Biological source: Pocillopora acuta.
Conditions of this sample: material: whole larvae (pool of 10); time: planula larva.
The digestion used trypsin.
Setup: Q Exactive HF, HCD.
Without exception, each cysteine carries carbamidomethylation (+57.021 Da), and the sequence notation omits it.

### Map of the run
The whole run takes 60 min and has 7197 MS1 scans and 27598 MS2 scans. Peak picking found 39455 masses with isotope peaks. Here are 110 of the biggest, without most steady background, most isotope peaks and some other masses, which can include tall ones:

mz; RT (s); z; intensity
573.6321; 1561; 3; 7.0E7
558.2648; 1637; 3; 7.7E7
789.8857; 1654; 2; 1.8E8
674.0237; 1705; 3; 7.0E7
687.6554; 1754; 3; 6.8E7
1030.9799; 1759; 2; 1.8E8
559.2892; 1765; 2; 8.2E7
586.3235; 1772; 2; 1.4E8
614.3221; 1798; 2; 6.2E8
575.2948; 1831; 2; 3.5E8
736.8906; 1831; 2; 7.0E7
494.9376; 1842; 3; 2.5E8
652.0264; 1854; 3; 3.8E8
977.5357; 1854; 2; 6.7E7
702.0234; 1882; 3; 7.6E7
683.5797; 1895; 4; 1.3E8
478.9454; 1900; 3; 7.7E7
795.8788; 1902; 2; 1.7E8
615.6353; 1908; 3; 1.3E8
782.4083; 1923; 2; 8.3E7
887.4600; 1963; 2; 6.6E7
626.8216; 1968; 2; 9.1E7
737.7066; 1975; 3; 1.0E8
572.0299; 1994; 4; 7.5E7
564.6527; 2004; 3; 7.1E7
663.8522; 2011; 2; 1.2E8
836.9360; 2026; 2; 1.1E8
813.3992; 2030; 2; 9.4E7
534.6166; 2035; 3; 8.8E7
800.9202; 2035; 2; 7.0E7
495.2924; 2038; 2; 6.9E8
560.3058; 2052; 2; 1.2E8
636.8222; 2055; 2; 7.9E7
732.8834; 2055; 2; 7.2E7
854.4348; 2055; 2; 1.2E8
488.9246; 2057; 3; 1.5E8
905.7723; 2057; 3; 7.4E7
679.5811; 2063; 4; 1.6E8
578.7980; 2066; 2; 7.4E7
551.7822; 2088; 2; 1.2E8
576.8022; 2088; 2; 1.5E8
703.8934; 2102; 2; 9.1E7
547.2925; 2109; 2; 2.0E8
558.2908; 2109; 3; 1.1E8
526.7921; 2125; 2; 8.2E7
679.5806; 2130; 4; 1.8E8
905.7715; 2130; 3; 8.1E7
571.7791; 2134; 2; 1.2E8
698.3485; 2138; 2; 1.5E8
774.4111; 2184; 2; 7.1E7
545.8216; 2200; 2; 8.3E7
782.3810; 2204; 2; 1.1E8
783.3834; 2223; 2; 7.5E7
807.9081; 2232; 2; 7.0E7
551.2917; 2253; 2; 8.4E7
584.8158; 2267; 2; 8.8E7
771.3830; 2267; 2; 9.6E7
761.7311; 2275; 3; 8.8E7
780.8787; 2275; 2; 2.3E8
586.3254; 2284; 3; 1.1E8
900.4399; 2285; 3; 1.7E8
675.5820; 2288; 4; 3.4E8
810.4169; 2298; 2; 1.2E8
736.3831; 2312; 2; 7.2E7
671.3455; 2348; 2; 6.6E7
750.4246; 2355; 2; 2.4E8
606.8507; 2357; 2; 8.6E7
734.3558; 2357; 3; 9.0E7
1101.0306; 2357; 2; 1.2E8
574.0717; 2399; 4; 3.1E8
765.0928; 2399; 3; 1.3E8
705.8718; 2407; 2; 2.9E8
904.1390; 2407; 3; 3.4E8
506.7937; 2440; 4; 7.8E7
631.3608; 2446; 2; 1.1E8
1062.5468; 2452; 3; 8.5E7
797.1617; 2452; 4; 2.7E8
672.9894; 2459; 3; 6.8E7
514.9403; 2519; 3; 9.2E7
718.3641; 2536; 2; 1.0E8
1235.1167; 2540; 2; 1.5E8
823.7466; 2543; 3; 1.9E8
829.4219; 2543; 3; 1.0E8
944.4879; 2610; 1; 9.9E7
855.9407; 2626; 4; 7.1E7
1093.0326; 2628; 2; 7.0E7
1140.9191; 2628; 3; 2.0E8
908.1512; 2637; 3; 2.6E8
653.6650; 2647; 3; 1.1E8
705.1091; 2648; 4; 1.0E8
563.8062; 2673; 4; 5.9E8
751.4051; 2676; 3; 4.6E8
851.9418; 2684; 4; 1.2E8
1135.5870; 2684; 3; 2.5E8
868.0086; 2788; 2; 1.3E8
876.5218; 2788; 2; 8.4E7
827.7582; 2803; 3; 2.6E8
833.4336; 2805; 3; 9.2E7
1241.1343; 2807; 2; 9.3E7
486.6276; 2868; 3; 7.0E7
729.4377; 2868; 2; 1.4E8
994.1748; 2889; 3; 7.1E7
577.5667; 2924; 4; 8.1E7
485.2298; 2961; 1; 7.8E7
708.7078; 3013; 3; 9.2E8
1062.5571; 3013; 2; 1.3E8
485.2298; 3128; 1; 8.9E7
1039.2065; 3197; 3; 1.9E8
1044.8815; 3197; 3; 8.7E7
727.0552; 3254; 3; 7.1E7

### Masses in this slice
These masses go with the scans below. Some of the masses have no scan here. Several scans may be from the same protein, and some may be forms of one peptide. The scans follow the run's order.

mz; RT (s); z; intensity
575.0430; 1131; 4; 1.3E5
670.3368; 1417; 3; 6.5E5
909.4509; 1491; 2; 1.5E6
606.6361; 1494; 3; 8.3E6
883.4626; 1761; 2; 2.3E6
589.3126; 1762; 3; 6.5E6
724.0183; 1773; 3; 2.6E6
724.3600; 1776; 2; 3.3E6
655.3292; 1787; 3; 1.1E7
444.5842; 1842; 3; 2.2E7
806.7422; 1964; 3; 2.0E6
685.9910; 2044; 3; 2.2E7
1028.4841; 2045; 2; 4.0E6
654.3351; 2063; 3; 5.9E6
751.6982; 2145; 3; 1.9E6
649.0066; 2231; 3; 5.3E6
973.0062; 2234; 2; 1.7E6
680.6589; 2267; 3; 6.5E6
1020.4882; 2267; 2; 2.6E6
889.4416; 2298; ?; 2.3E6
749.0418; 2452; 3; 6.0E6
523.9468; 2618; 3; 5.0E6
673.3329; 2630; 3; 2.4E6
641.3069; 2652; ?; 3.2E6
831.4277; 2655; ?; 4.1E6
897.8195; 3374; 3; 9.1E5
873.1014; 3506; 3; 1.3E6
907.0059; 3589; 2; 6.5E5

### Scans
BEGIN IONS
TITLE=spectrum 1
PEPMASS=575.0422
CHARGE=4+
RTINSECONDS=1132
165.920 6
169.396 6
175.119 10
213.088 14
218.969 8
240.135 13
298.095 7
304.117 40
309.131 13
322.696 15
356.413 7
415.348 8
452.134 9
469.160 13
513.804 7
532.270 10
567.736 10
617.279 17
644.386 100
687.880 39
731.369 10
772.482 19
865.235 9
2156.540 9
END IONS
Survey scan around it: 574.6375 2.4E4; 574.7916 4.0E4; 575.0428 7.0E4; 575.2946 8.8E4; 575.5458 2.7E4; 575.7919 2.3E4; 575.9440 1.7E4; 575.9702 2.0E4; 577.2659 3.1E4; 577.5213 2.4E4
Peak assignments:
y5 644.386
y11 2+ 687.880
y6 772.482
b11 2+ 617.279
y5 2+ 322.696
int. PD 213.088
b4 469.160
b3 309.131
int. PDVYQK 731.369
b4-NH3 452.134
int. HC 298.095
Top candidate: GNHCPKPMPDVYQKPFRPK at M+1
Reliability: 0.90
Alternative assignments: none

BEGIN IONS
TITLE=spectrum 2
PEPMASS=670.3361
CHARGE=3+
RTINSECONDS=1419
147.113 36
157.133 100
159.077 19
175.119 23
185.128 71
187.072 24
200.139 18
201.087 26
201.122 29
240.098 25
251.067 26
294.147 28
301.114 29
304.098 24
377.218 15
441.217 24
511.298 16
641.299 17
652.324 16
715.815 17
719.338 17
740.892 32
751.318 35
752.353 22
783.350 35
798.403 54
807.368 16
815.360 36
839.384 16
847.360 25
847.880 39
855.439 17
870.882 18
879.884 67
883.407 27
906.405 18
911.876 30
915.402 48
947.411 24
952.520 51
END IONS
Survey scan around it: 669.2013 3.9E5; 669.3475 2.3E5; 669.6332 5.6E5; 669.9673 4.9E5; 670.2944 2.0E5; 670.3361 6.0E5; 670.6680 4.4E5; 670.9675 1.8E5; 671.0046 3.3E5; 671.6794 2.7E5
Peak assignments:
y14 2+ 798.403
y8 952.520
y1 147.113
y13 2+ 740.892
b3 301.114
b2 187.072
a2 159.077
y4 511.298
y6 2+ 377.218
Top candidate: ADNLDGEDKVAQEIHVQK
Reliability: 0.90
Alternative assignments: none

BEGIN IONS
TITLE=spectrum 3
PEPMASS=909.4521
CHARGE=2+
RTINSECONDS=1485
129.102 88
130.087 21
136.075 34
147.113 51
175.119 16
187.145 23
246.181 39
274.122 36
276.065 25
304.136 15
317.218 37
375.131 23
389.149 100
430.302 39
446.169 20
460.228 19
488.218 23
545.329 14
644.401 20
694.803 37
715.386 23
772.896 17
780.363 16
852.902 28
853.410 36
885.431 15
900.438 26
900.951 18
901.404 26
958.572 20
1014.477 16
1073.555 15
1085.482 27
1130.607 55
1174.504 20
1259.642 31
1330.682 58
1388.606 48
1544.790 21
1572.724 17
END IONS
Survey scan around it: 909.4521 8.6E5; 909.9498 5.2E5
Peak assignments:
b3 389.149
y1-H2O 129.102
y13 1330.682
y11 1130.607
y1 147.113
b13 1388.606
y4 430.302
y2 246.181
b13 2+ 694.803
y3 317.218
y16 2+ iso1 853.410
b2 274.122
y12 1259.642
y16 2+ 852.902
p-H2O 2+ 900.438
int. CD 276.065
b4 488.218
int. CDV 375.131
y14 2+ 715.386
y15 1544.790
y1-NH3 130.087
y6 644.401
int. CDVA 446.169
b11 1174.504
b15 1572.724
y15 2+ 772.896
y5 545.329
Top candidate: ICDVAEGDKADVDIAVK
Reliability: 0.99
Alternative assignments: none

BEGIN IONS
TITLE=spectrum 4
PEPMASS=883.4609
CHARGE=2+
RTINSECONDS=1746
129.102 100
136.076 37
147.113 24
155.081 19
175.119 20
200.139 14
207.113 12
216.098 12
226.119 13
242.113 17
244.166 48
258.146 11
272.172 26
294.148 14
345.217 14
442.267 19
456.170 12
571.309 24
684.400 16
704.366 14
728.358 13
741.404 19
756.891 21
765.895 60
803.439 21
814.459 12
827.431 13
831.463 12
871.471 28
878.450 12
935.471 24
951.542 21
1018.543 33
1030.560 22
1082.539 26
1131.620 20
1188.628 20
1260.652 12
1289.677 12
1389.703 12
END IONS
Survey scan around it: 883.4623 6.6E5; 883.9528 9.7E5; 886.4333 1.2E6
Peak assignments:
y1-H2O 129.102
y9-CH4SO 1018.543
y8-CH4SO 871.471
y9 1082.539
y8 935.471
y1 147.113
b5 571.309
y10-CH4SO 1131.620
b4 442.267
b6 684.400
y2 294.148
b7 831.463
y7 878.450
y12-CH4SO 1389.703
Top candidate: IAKEEIFGPVM(ox)QIM(ox)K
Reliability: 0.99
Alternative assignments: none

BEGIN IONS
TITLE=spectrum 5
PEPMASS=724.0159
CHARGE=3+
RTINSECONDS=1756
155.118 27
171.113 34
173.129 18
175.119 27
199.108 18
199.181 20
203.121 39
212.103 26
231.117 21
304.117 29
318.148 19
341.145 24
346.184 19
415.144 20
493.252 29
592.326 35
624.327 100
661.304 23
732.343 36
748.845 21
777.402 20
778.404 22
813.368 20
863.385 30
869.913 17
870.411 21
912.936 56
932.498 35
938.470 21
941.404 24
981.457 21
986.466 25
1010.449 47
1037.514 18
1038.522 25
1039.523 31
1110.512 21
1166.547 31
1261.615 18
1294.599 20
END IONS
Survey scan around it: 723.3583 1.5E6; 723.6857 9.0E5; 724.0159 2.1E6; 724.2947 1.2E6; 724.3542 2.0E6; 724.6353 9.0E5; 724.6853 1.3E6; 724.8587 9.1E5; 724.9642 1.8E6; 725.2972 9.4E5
Peak assignments:
a2 203.121
y6 592.326
y5 493.252
y1 175.119
y15 2+ 748.845
y10 981.457
b2 231.117
y11 1110.512
y17 2+ iso1 870.411
y16 2+ 813.368
b3 318.148
y4 346.184
y17 2+ 869.913
Top candidate: VMSLIESGNKEGANM(ox)VFGGGR at M+1
Reliability: 0.99
Alternative assignments: none

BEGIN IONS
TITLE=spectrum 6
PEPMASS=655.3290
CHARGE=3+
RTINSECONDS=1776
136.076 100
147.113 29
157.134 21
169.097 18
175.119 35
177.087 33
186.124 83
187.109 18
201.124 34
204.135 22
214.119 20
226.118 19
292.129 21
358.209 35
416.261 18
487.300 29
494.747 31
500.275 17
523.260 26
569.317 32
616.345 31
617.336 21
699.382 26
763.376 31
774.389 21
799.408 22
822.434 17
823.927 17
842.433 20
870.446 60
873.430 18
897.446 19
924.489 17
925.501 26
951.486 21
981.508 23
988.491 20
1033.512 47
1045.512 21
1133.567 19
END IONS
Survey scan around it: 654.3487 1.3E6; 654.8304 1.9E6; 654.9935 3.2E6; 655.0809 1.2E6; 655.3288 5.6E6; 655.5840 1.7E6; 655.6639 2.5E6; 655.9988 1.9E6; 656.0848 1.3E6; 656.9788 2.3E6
Peak assignments:
y1 175.119
b9 2+ 494.747
b7-H2O 799.408
b9 988.491
Top candidate: RSPEFSLNGNRQESSVR at M+1
Reliability: 0.35
Alternative assignments: something unlisted (0.65)

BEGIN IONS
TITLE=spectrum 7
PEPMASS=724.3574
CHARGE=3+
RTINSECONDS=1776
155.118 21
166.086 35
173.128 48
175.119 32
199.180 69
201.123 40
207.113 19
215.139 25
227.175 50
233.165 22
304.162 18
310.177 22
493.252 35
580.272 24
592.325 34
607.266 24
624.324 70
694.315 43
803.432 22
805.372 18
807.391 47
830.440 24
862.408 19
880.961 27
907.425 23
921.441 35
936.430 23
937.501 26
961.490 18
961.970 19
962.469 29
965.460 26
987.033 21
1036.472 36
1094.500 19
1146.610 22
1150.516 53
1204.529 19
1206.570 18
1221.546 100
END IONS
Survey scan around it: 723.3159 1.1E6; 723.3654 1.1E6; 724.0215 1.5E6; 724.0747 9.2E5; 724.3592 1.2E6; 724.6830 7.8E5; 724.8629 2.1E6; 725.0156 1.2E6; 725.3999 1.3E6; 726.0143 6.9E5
Peak assignments:
y5 493.252
y6 592.325
y1 175.119
y19 2+ iso1 962.469
y10 965.460
y19 2+ 961.970
y11 1094.500
y16 2+ 805.372
Top candidate: VM(ox)SLIESGNKEGANMVFGGGR at M+2
Reliability: 0.45
Alternative assignments: something unlisted (0.55)

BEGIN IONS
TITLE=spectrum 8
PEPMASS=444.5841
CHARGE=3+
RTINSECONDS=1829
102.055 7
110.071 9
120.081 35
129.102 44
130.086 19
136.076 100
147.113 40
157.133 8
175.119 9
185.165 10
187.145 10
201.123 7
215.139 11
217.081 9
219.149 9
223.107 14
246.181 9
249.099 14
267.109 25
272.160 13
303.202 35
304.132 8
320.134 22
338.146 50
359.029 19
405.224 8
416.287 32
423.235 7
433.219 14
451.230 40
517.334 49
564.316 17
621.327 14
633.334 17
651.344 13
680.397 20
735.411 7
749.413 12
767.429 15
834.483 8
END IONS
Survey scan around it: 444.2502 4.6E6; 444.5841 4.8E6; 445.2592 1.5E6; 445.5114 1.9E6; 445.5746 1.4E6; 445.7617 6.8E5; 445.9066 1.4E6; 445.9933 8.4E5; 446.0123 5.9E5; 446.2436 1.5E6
Peak assignments:
immonium Y 136.076
b3 338.146
y5 517.334
y1-H2O 129.102
b4 451.230
y1 147.113
y3 303.202
y4 416.287
b2 267.109
b3-H2O 320.134
y6 680.397
y1-NH3 130.086
b5 564.316
b6-H2O 633.334
y7 767.429
b4-H2O 433.219
b2-H2O 249.099
int. TLG 272.160
b6 651.344
y7-H2O 749.413
int. TL 215.139
int. TL-CO 187.145
immonium H 110.071
y2 246.181
a1 102.055
a4 423.235
int. LS 201.123
Top candidate: EHALLSYTLGVK at M+1
Reliability: 0.90
Alternative assignments: none

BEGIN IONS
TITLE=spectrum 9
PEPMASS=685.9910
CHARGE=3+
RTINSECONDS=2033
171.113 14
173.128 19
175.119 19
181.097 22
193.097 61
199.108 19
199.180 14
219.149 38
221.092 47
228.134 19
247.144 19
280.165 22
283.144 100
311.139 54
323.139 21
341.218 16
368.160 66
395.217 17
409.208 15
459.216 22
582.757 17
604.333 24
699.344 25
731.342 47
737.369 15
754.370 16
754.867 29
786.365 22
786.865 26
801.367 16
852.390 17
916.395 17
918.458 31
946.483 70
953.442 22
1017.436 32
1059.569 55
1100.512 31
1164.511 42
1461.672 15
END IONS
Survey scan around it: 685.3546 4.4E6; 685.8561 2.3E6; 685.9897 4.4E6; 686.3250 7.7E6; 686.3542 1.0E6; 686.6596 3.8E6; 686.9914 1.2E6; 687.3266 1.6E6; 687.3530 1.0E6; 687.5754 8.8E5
Peak assignments:
int. YF-CO 283.144
b3 368.160
a2 193.097
int. YF 311.139
y12 2+ 731.342
b2 221.092
y9 1164.511
int. FV-CO 219.149
y8 1017.436
y9-CH4SO 1100.512
y13-NH3 2+ 786.865
y12-CH4SO 2+ 699.344
y13-H2O 2+ 786.365
int. PT-H2O 181.097
y3 459.216
y8-CH4SO 953.442
int. FV 247.144
int. VQ 228.134
y1 175.119
int. PT 199.108
y9 2+ 582.757
y7 916.395
y7-CH4SO 852.390
y3-CH4SO 395.217
y6 801.367
y6-CH4SO 737.369
y12 1461.672
int. PT-CO 171.113
Top candidate: GYFVQPTVFTDVQDHM(ox)R
Reliability: 0.99
Alternative assignments: none

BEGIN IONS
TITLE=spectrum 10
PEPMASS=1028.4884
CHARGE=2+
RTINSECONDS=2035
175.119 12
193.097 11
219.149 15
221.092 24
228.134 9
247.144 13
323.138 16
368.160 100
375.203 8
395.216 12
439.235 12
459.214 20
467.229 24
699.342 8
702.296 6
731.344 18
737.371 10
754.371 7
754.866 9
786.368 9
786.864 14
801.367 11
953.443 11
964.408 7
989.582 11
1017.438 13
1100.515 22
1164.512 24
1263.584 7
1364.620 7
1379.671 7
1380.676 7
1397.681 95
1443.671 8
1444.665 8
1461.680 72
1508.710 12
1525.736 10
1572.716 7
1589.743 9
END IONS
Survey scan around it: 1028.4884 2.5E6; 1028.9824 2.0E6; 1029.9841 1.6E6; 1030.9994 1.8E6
Same neutral mass as scan 9, at another charge and at about the same time. The peaks in common include that scan's b3, y1, y3, y6, y8, y9, y12 and y12 2+.
Peak assignments:
b3 368.160
y12-CH4SO 1397.681
y12 1461.680
b4 467.229
b2 221.092
y9 1164.512
y9-CH4SO 1100.515
y3 459.214
y12 2+ 731.344
int. FV-CO 219.149
y13-NH3 2+ 786.864
int. FV 247.144
y8 1017.438
y3-CH4SO 395.216
a4 439.235
y1 175.119
y6 801.367
a2 193.097
y8-CH4SO 953.443
y6-CH4SO 737.371
y13-CH4SO 1525.736
y13 1589.743
int. VQ 228.134
y13-H2O 2+ 786.368
y12-NH3 1444.665
int. FVQ 375.203
y12-H2O 1443.671
y12-CH4SO 2+ 699.342
y10 1263.584
y13-NH3 1572.716
y11 1364.620
y5 702.296
Top candidate: GYFVQPTVFTDVQDHM(ox)R
Reliability: 0.99
Alternative assignments: none

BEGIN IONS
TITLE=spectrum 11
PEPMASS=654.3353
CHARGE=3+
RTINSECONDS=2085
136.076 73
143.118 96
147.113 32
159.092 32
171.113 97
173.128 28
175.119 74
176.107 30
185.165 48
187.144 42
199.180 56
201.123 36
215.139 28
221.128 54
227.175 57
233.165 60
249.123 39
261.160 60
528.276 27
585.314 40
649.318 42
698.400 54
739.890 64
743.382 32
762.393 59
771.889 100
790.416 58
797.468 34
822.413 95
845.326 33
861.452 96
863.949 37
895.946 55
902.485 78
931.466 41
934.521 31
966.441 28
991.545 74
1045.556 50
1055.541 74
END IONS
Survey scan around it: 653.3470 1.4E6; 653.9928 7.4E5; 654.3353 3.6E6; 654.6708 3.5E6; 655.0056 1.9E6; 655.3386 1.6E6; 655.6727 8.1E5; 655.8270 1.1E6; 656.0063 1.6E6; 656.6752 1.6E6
Peak assignments:
y15 2+ 771.889
b2 171.113
a2 143.118
y16 2+ 822.413
y1 175.119
y10-CH4SO 991.545
y10 1055.541
y15-CH4SO 2+ 739.890
y7 762.393
y16-CH4SO 2+ 790.416
y17 2+ 895.946
y7-CH4SO 698.400
int. FT-CO 221.128
y18 2+ 931.466
y6-CH4SO 585.314
int. FT 249.123
y17-CH4SO 2+ 863.949
y8-CH4SO 797.468
y14 2+ 743.382
y9-CH4SO 934.521
y10 2+ 528.276
Top candidate: VAFTGSTEIGHVIM(ox)QAAGR
Reliability: 0.99
Alternative assignments: none

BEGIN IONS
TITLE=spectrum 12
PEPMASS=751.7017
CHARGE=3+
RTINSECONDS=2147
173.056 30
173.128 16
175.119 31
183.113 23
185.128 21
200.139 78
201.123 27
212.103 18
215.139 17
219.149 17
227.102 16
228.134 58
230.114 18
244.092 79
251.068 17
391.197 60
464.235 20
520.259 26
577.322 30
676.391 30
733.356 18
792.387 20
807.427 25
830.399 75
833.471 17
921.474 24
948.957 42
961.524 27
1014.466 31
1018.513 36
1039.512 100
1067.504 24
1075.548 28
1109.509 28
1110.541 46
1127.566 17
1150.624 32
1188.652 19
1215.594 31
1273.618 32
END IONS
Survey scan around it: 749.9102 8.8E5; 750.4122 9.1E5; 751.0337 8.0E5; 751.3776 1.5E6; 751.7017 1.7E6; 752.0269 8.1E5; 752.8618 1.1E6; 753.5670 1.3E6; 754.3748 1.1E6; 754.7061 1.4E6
Peak assignments:
b3 244.092
y7 830.399
y17 2+ 948.957
y1 175.119
y12 1215.594
b2 173.056
Top candidate: DGAIPFWNHGGSAIPSDDQIR
Reliability: 0.90
Alternative assignments: none

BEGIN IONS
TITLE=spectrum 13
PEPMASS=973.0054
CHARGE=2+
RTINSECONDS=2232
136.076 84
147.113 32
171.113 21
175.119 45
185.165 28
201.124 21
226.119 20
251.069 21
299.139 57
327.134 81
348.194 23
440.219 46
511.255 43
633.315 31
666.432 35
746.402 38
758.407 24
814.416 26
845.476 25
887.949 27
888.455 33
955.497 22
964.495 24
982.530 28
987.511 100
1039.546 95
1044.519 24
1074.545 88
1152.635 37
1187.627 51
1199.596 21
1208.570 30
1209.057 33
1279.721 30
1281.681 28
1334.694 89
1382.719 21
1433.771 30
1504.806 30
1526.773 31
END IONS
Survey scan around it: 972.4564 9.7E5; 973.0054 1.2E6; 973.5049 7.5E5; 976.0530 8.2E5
Relative to scan 11, the neutral mass is about 15.99 Da lighter. The peaks in common include scan 11's b2 and y1. Moved by the same mass, divided by the ion's charge: scan 11's y7 to 746.402, y10 to 1039.546, y16 2+ to 814.416, y17 2+ to 887.949.
Peak assignments:
y10 1039.546
y1 175.119
y7 746.402
y11 1152.635
b9-H2O 888.455
y15 1526.773
y6 633.315
y9 982.530
y12 1281.681
y17 2+ 887.949
y16 2+ 814.416
y8 845.476
p-NH3 2+ 964.495
y13 1382.719
b2 171.113
b12 1199.596
Top candidate: VAFTGSTEIGHVIMQAAGR
Reliability: 0.99
Alternative assignments: none

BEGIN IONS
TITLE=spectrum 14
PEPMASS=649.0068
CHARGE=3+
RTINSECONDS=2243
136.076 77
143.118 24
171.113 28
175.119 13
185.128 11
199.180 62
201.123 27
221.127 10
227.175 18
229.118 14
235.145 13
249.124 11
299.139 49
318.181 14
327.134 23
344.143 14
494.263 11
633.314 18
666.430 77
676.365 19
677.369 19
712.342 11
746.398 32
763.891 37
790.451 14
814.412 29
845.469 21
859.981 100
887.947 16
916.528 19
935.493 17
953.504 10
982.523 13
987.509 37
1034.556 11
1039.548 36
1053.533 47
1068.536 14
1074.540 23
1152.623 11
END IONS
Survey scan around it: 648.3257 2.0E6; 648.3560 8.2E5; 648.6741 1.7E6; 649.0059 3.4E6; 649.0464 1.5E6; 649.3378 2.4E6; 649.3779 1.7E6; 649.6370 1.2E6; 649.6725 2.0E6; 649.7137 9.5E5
Same neutral mass as scan 13, at another charge and at about the same time. The peaks in common include that scan's y6, y7, y8, y9, y10, y11, y16 2+ and y17 2+.
Peak assignments:
y15 2+ 763.891
y10 1039.548
y7 746.398
y16 2+ 814.412
b2 171.113
a2 143.118
y8 845.469
y6 633.314
y17 2+ 887.947
b3 318.181
y9 982.523
y1 175.119
y11 1152.623
Top candidate: VAFTGSTEIGHVIMQAAGR
Reliability: 0.99
Alternative assignments: none

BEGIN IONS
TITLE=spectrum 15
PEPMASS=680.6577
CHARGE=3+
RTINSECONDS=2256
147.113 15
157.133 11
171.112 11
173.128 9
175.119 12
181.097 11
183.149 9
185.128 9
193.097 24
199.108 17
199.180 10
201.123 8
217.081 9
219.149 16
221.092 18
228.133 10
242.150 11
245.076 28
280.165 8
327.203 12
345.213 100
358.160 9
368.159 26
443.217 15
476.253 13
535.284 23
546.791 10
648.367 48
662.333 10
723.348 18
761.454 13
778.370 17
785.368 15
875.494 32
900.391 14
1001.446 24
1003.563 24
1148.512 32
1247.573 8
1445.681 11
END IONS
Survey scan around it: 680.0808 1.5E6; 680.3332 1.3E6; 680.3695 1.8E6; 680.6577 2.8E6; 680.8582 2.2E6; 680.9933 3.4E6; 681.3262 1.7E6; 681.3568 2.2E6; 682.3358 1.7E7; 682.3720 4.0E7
Against scan 9, this peptide measures about 16.00 Da lighter. Recurring here: scan 9's b2, b3 and y1. Shifted by that mass: scan 9's y3 to 443.217, y6 to 785.368, y7 to 900.391, y8 to 1001.446, y9 to 1148.512.
Peak assignments:
y9 1148.512
b3 368.159
y8 1001.446
a2 193.097
y12 2+ 723.348
b2 221.092
y13-H2O 2+ 778.370
y3 443.217
y6 785.368
y7 900.391
y1 175.119
y12 1445.681
y10 1247.573
Top candidate: GYFVQPTVFTDVQDHMR
Reliability: 0.99
Alternative assignments: none

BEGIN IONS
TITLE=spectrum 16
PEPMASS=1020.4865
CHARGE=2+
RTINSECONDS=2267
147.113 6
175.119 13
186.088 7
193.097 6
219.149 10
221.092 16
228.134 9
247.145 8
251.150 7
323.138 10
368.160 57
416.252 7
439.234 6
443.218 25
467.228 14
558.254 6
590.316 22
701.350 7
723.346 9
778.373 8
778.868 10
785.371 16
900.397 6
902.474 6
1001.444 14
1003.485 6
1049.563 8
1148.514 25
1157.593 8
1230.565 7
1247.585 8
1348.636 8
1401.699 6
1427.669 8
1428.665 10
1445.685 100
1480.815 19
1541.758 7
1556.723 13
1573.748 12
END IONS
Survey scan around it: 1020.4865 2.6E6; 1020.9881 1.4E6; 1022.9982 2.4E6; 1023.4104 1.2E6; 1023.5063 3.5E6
Same neutral mass as scan 15, at another charge and at about the same time. Shared peaks include that scan's y3, y6, y7, y8, y9, y10, y12 and y12 2+.
Peak assignments:
y12 1445.685
b3 368.160
y9 1148.514
y3 443.218
b2 221.092
y6 785.371
b4 467.228
y8 1001.444
y1 175.119
y13-NH3 1556.723
y13 1573.748
y13-NH3 2+ 778.868
int. FV-CO 219.149
y12-NH3 1428.665
y12 2+ 723.346
int. VQ 228.134
y13-H2O 2+ 778.373
y12-H2O 1427.669
y11 1348.636
int. FV 247.145
y10 1247.585
y10-NH3 1230.565
a2 193.097
y7 900.397
a4 439.234
Top candidate: GYFVQPTVFTDVQDHMR
Reliability: 0.99
Alternative assignments: none

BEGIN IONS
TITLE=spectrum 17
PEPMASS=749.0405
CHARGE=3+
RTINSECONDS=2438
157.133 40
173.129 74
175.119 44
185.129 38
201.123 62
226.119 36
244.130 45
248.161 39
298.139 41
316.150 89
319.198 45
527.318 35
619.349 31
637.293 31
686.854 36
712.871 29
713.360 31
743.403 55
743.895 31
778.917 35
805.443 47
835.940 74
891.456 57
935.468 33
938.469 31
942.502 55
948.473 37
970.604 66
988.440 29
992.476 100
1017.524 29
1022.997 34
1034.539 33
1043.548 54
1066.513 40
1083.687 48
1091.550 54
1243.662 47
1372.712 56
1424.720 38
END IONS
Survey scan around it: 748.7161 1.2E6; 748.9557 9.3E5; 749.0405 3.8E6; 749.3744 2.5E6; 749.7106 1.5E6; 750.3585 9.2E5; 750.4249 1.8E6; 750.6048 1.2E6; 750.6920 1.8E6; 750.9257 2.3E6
Peak assignments:
b3 316.150
y16 2+ 835.940
a2 173.129
b2 201.123
y17-NH3 2+ 891.456
y13 1372.712
y14 2+ 743.403
y9 942.502
y10 1043.548
y8 805.443
y12 1243.662
y3 319.198
b3-H2O 298.139
int. AI-CO 157.133
y20 2+ 1066.513
y2 248.161
int. AI 185.129
y13 2+ 686.854
y15 2+ 778.917
y19 2+ 1022.997
y6 619.349
Top candidate: LSDMQNAIESLTHSVNSVATK
Reliability: 0.99
Alternative assignments: none

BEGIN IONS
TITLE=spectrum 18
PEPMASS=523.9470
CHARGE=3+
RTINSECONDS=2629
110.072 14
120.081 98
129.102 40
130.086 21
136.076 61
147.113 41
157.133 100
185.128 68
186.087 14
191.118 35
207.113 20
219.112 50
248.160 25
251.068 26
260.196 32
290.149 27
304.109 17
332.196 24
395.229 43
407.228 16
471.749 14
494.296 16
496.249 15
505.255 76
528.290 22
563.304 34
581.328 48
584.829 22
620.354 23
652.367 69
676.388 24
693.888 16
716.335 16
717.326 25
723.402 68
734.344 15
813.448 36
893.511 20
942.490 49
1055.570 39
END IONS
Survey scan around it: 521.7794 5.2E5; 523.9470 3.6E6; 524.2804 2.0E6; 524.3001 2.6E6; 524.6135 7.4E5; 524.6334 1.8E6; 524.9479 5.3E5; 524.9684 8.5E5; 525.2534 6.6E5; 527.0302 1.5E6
Peak assignments:
immonium F 120.081
y6 652.367
y7 723.402
immonium Y 136.076
y5 581.328
y3 395.229
y1 147.113
y1-H2O 129.102
b7-NH3 717.326
y2 248.160
y1-NH3 130.086
y9 893.511
y4 494.296
b7-H2O 716.335
b5-H2O 496.249
b7 734.344
b2 186.087
Top candidate: ANNTIYGLAASVFTK
Reliability: 0.99
Alternative assignments: none
Further peaks fit a co-eluting peptide: LAFAIIEHLSSELK (3+, m/z 524.30): b2 185.128, y2 260.196, b3 332.196, y5 563.304, y6 676.388, y7 813.448, y8 942.490, y9 1055.570

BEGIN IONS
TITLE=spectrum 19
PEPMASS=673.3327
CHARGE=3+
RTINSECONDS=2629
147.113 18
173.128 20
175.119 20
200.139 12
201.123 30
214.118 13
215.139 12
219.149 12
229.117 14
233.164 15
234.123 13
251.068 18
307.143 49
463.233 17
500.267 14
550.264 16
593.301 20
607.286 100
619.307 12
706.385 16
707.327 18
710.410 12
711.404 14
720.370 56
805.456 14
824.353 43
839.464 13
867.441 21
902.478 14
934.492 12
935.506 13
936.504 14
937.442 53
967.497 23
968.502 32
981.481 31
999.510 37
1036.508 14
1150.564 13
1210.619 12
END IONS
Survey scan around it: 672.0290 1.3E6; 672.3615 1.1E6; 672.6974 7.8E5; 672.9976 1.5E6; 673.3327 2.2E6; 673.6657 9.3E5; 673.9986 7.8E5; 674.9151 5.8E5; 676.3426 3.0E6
Peak assignments:
y6 607.286
y7 720.370
b8 937.442
y2 307.143
b7 824.353
y9 981.481
int. DI-CO 201.123
y8 867.441
y1 147.113
y4 463.233
y5 550.264
int. DI 229.117
b9 1036.508
int. VN 214.118
Top candidate: GNFKDFDIVNFLGSGVCK at M+1
Reliability: 0.99
Alternative assignments: none

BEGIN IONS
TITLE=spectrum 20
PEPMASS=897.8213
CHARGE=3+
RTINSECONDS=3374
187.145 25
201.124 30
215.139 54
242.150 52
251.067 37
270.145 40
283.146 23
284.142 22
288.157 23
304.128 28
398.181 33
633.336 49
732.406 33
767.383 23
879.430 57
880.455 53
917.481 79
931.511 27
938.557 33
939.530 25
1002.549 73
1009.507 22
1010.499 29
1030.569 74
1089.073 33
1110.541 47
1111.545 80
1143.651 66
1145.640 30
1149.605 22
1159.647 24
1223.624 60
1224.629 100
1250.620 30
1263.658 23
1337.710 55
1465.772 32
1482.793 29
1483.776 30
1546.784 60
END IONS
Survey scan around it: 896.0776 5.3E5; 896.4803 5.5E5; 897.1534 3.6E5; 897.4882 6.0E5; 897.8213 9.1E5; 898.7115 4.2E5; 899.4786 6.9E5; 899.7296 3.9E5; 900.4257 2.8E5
Peak assignments:
b9 917.481
b10 1030.569
y8 1002.549
b11 1143.651
y12 1546.784
b6 633.336
b7 732.406
int. PWN 398.181
y12-CH4SO 1482.793
y10 1263.658
y9 1149.605
Top candidate: HEPVGIVGQIIPWNFPLLM(ox)QAWK at M+2
Reliability: 0.85
Alternative assignments: something unlisted (0.15)

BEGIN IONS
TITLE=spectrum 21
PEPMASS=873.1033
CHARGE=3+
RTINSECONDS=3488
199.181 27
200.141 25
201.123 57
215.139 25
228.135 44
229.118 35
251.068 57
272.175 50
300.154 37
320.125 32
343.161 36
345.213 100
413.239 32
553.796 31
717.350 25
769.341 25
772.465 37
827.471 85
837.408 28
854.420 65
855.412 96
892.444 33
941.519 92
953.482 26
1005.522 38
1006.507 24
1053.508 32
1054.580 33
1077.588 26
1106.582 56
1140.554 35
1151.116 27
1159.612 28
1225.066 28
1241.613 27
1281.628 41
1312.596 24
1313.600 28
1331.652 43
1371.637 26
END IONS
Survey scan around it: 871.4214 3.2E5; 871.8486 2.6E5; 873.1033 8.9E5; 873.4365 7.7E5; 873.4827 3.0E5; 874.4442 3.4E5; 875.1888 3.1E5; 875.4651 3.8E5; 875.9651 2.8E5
Peak assignments: nothing assigned
Top candidate: none found

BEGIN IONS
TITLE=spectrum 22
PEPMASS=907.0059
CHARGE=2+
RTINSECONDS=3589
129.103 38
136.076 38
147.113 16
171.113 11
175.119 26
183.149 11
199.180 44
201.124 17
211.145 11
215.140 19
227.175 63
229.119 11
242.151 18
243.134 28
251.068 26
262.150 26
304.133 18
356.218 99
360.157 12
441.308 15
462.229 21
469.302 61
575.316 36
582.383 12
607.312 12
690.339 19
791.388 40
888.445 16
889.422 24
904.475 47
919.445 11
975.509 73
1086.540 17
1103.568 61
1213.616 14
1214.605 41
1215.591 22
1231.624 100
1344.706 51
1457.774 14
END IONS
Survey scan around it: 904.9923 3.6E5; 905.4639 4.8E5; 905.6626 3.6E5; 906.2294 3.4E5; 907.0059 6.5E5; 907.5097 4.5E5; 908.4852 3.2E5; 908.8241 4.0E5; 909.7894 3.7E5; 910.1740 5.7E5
Peak assignments:
y11 1231.624
b3 356.218
y9 975.509
b2 227.175
b4 469.302
y10 1103.568
y12 1344.706
y8 904.475
a2 199.180
y11-NH3 1214.605
y7 791.388
y5 575.316
int. LE 243.134
y1 175.119
y2 262.150
y4 462.229
y6 690.339
int. LT 215.140
int. IQ 242.151
y10-NH3 1086.540
int. DI-CO 201.124
a4 441.308
y11-H2O 1213.616
y11-H2O 2+ 607.312
b5 582.383
int. DI 229.119
Top candidate: LLELIQQALTDIAESR
Reliability: 0.99
Alternative assignments: none

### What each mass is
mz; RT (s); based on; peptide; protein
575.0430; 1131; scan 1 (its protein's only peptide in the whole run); GNHCPKPMPDVYQKPFRPK at M+1; Fibrinogen C-terminal domain-containing protein (A0A3M6TLC2) (rests on one peptide)
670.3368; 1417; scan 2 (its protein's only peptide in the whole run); ADNLDGEDKVAQEIHVQK; Sodium/calcium exchanger membrane region domain-containing protein (A0A3M6U3W7) (rests on one peptide)
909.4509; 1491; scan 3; ICDVAEGDKADVDIAVK; Aldehyde dehydrogenase domain-containing protein (A0A3M6UUA9)
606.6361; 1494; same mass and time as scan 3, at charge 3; ICDVAEGDKADVDIAVK; Aldehyde dehydrogenase domain-containing protein (A0A3M6UUA9)
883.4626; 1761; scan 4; IAKEEIFGPVM(ox)QIM(ox)K; Aldehyde dehydrogenase domain-containing protein (A0A3M6UUA9)
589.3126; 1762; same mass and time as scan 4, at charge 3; IAKEEIFGPVM(ox)QIM(ox)K; Aldehyde dehydrogenase domain-containing protein (A0A3M6UUA9)
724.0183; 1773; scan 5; VMSLIESGNKEGANM(ox)VFGGGR at M+1; Aldehyde dehydrogenase domain-containing protein (A0A3M6UUA9)
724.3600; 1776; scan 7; VM(ox)SLIESGNKEGANMVFGGGR at M+2 (only a guess); Aldehyde dehydrogenase domain-containing protein (A0A3M6UUA9), if the peptide is right
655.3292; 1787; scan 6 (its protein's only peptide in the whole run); RSPEFSLNGNRQESSVR at M+1 (only a guess); CAP-Gly domain-containing protein (A0A3M6V2N2), if the peptide is right (rests on one peptide)
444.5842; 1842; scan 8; EHALLSYTLGVK at M+1; EF1-alpha
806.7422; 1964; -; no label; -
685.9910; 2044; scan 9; GYFVQPTVFTDVQDHM(ox)R; Aldehyde dehydrogenase domain-containing protein (A0A3M6UUA9)
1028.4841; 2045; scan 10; GYFVQPTVFTDVQDHM(ox)R; Aldehyde dehydrogenase domain-containing protein (A0A3M6UUA9)
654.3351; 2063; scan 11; VAFTGSTEIGHVIM(ox)QAAGR; Aldehyde dehydrogenase domain-containing protein (A0A3M6UUA9)
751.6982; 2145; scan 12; DGAIPFWNHGGSAIPSDDQIR; L-type lectin-like domain-containing protein (A0AAU9W3W3)
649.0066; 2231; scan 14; VAFTGSTEIGHVIMQAAGR; Aldehyde dehydrogenase domain-containing protein (A0A3M6UUA9)
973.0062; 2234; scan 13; VAFTGSTEIGHVIMQAAGR; Aldehyde dehydrogenase domain-containing protein (A0A3M6UUA9)
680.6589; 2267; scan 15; GYFVQPTVFTDVQDHMR; Aldehyde dehydrogenase domain-containing protein (A0A3M6UUA9)
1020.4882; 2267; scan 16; GYFVQPTVFTDVQDHMR; Aldehyde dehydrogenase domain-containing protein (A0A3M6UUA9)
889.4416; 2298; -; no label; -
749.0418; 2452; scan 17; LSDMQNAIESLTHSVNSVATK; L-type lectin-like domain-containing protein (A0AAU9W3W3)
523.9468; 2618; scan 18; ANNTIYGLAASVFTK; Aldehyde dehydrogenase domain-containing protein (A0A3M6UUA9)
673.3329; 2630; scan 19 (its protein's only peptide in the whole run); GNFKDFDIVNFLGSGVCK at M+1; Fibrinogen C-terminal domain-containing protein (A0A3M6TLC2) (rests on one peptide)
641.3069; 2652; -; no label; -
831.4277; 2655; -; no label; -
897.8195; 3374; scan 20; HEPVGIVGQIIPWNFPLLM(ox)QAWK at M+2; Aldehyde dehydrogenase domain-containing protein (A0A3M6UUA9)
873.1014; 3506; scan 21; no label; -
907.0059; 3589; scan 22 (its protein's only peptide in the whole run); LLELIQQALTDIAESR; Mediator of RNA polymerase II transcription subunit 21 (A0A3M6UL48) (rests on one peptide)

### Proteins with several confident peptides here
- Scans 1 and 19: 2 peptides of Fibrinogen C-terminal domain-containing protein (pdam_00023544, A0A3M6TLC2, Pocillopora damicornis). These scans cover residues 35-53 and 166-183 of its 263 residues.
- Scans 3, 4, 5, 9, 10, 11, 13, 14, 15, 16, 18 and 20: 7 peptides of Aldehyde dehydrogenase domain-containing protein (pdam_00012855, A0A3M6UUA9, Pocillopora damicornis). These scans cover residues 75-91, 183-205, 268-286, 380-400, 405-436 and 447-461 of its 531 residues. Scan 7 may belong here too.
- Scans 12 and 17: 2 peptides of L-type lectin-like domain-containing protein (PMEA_00035293, A0AAU9W3W3, Pocillopora meandrina). These scans cover residues 47-67 and 413-433 of its 489 residues.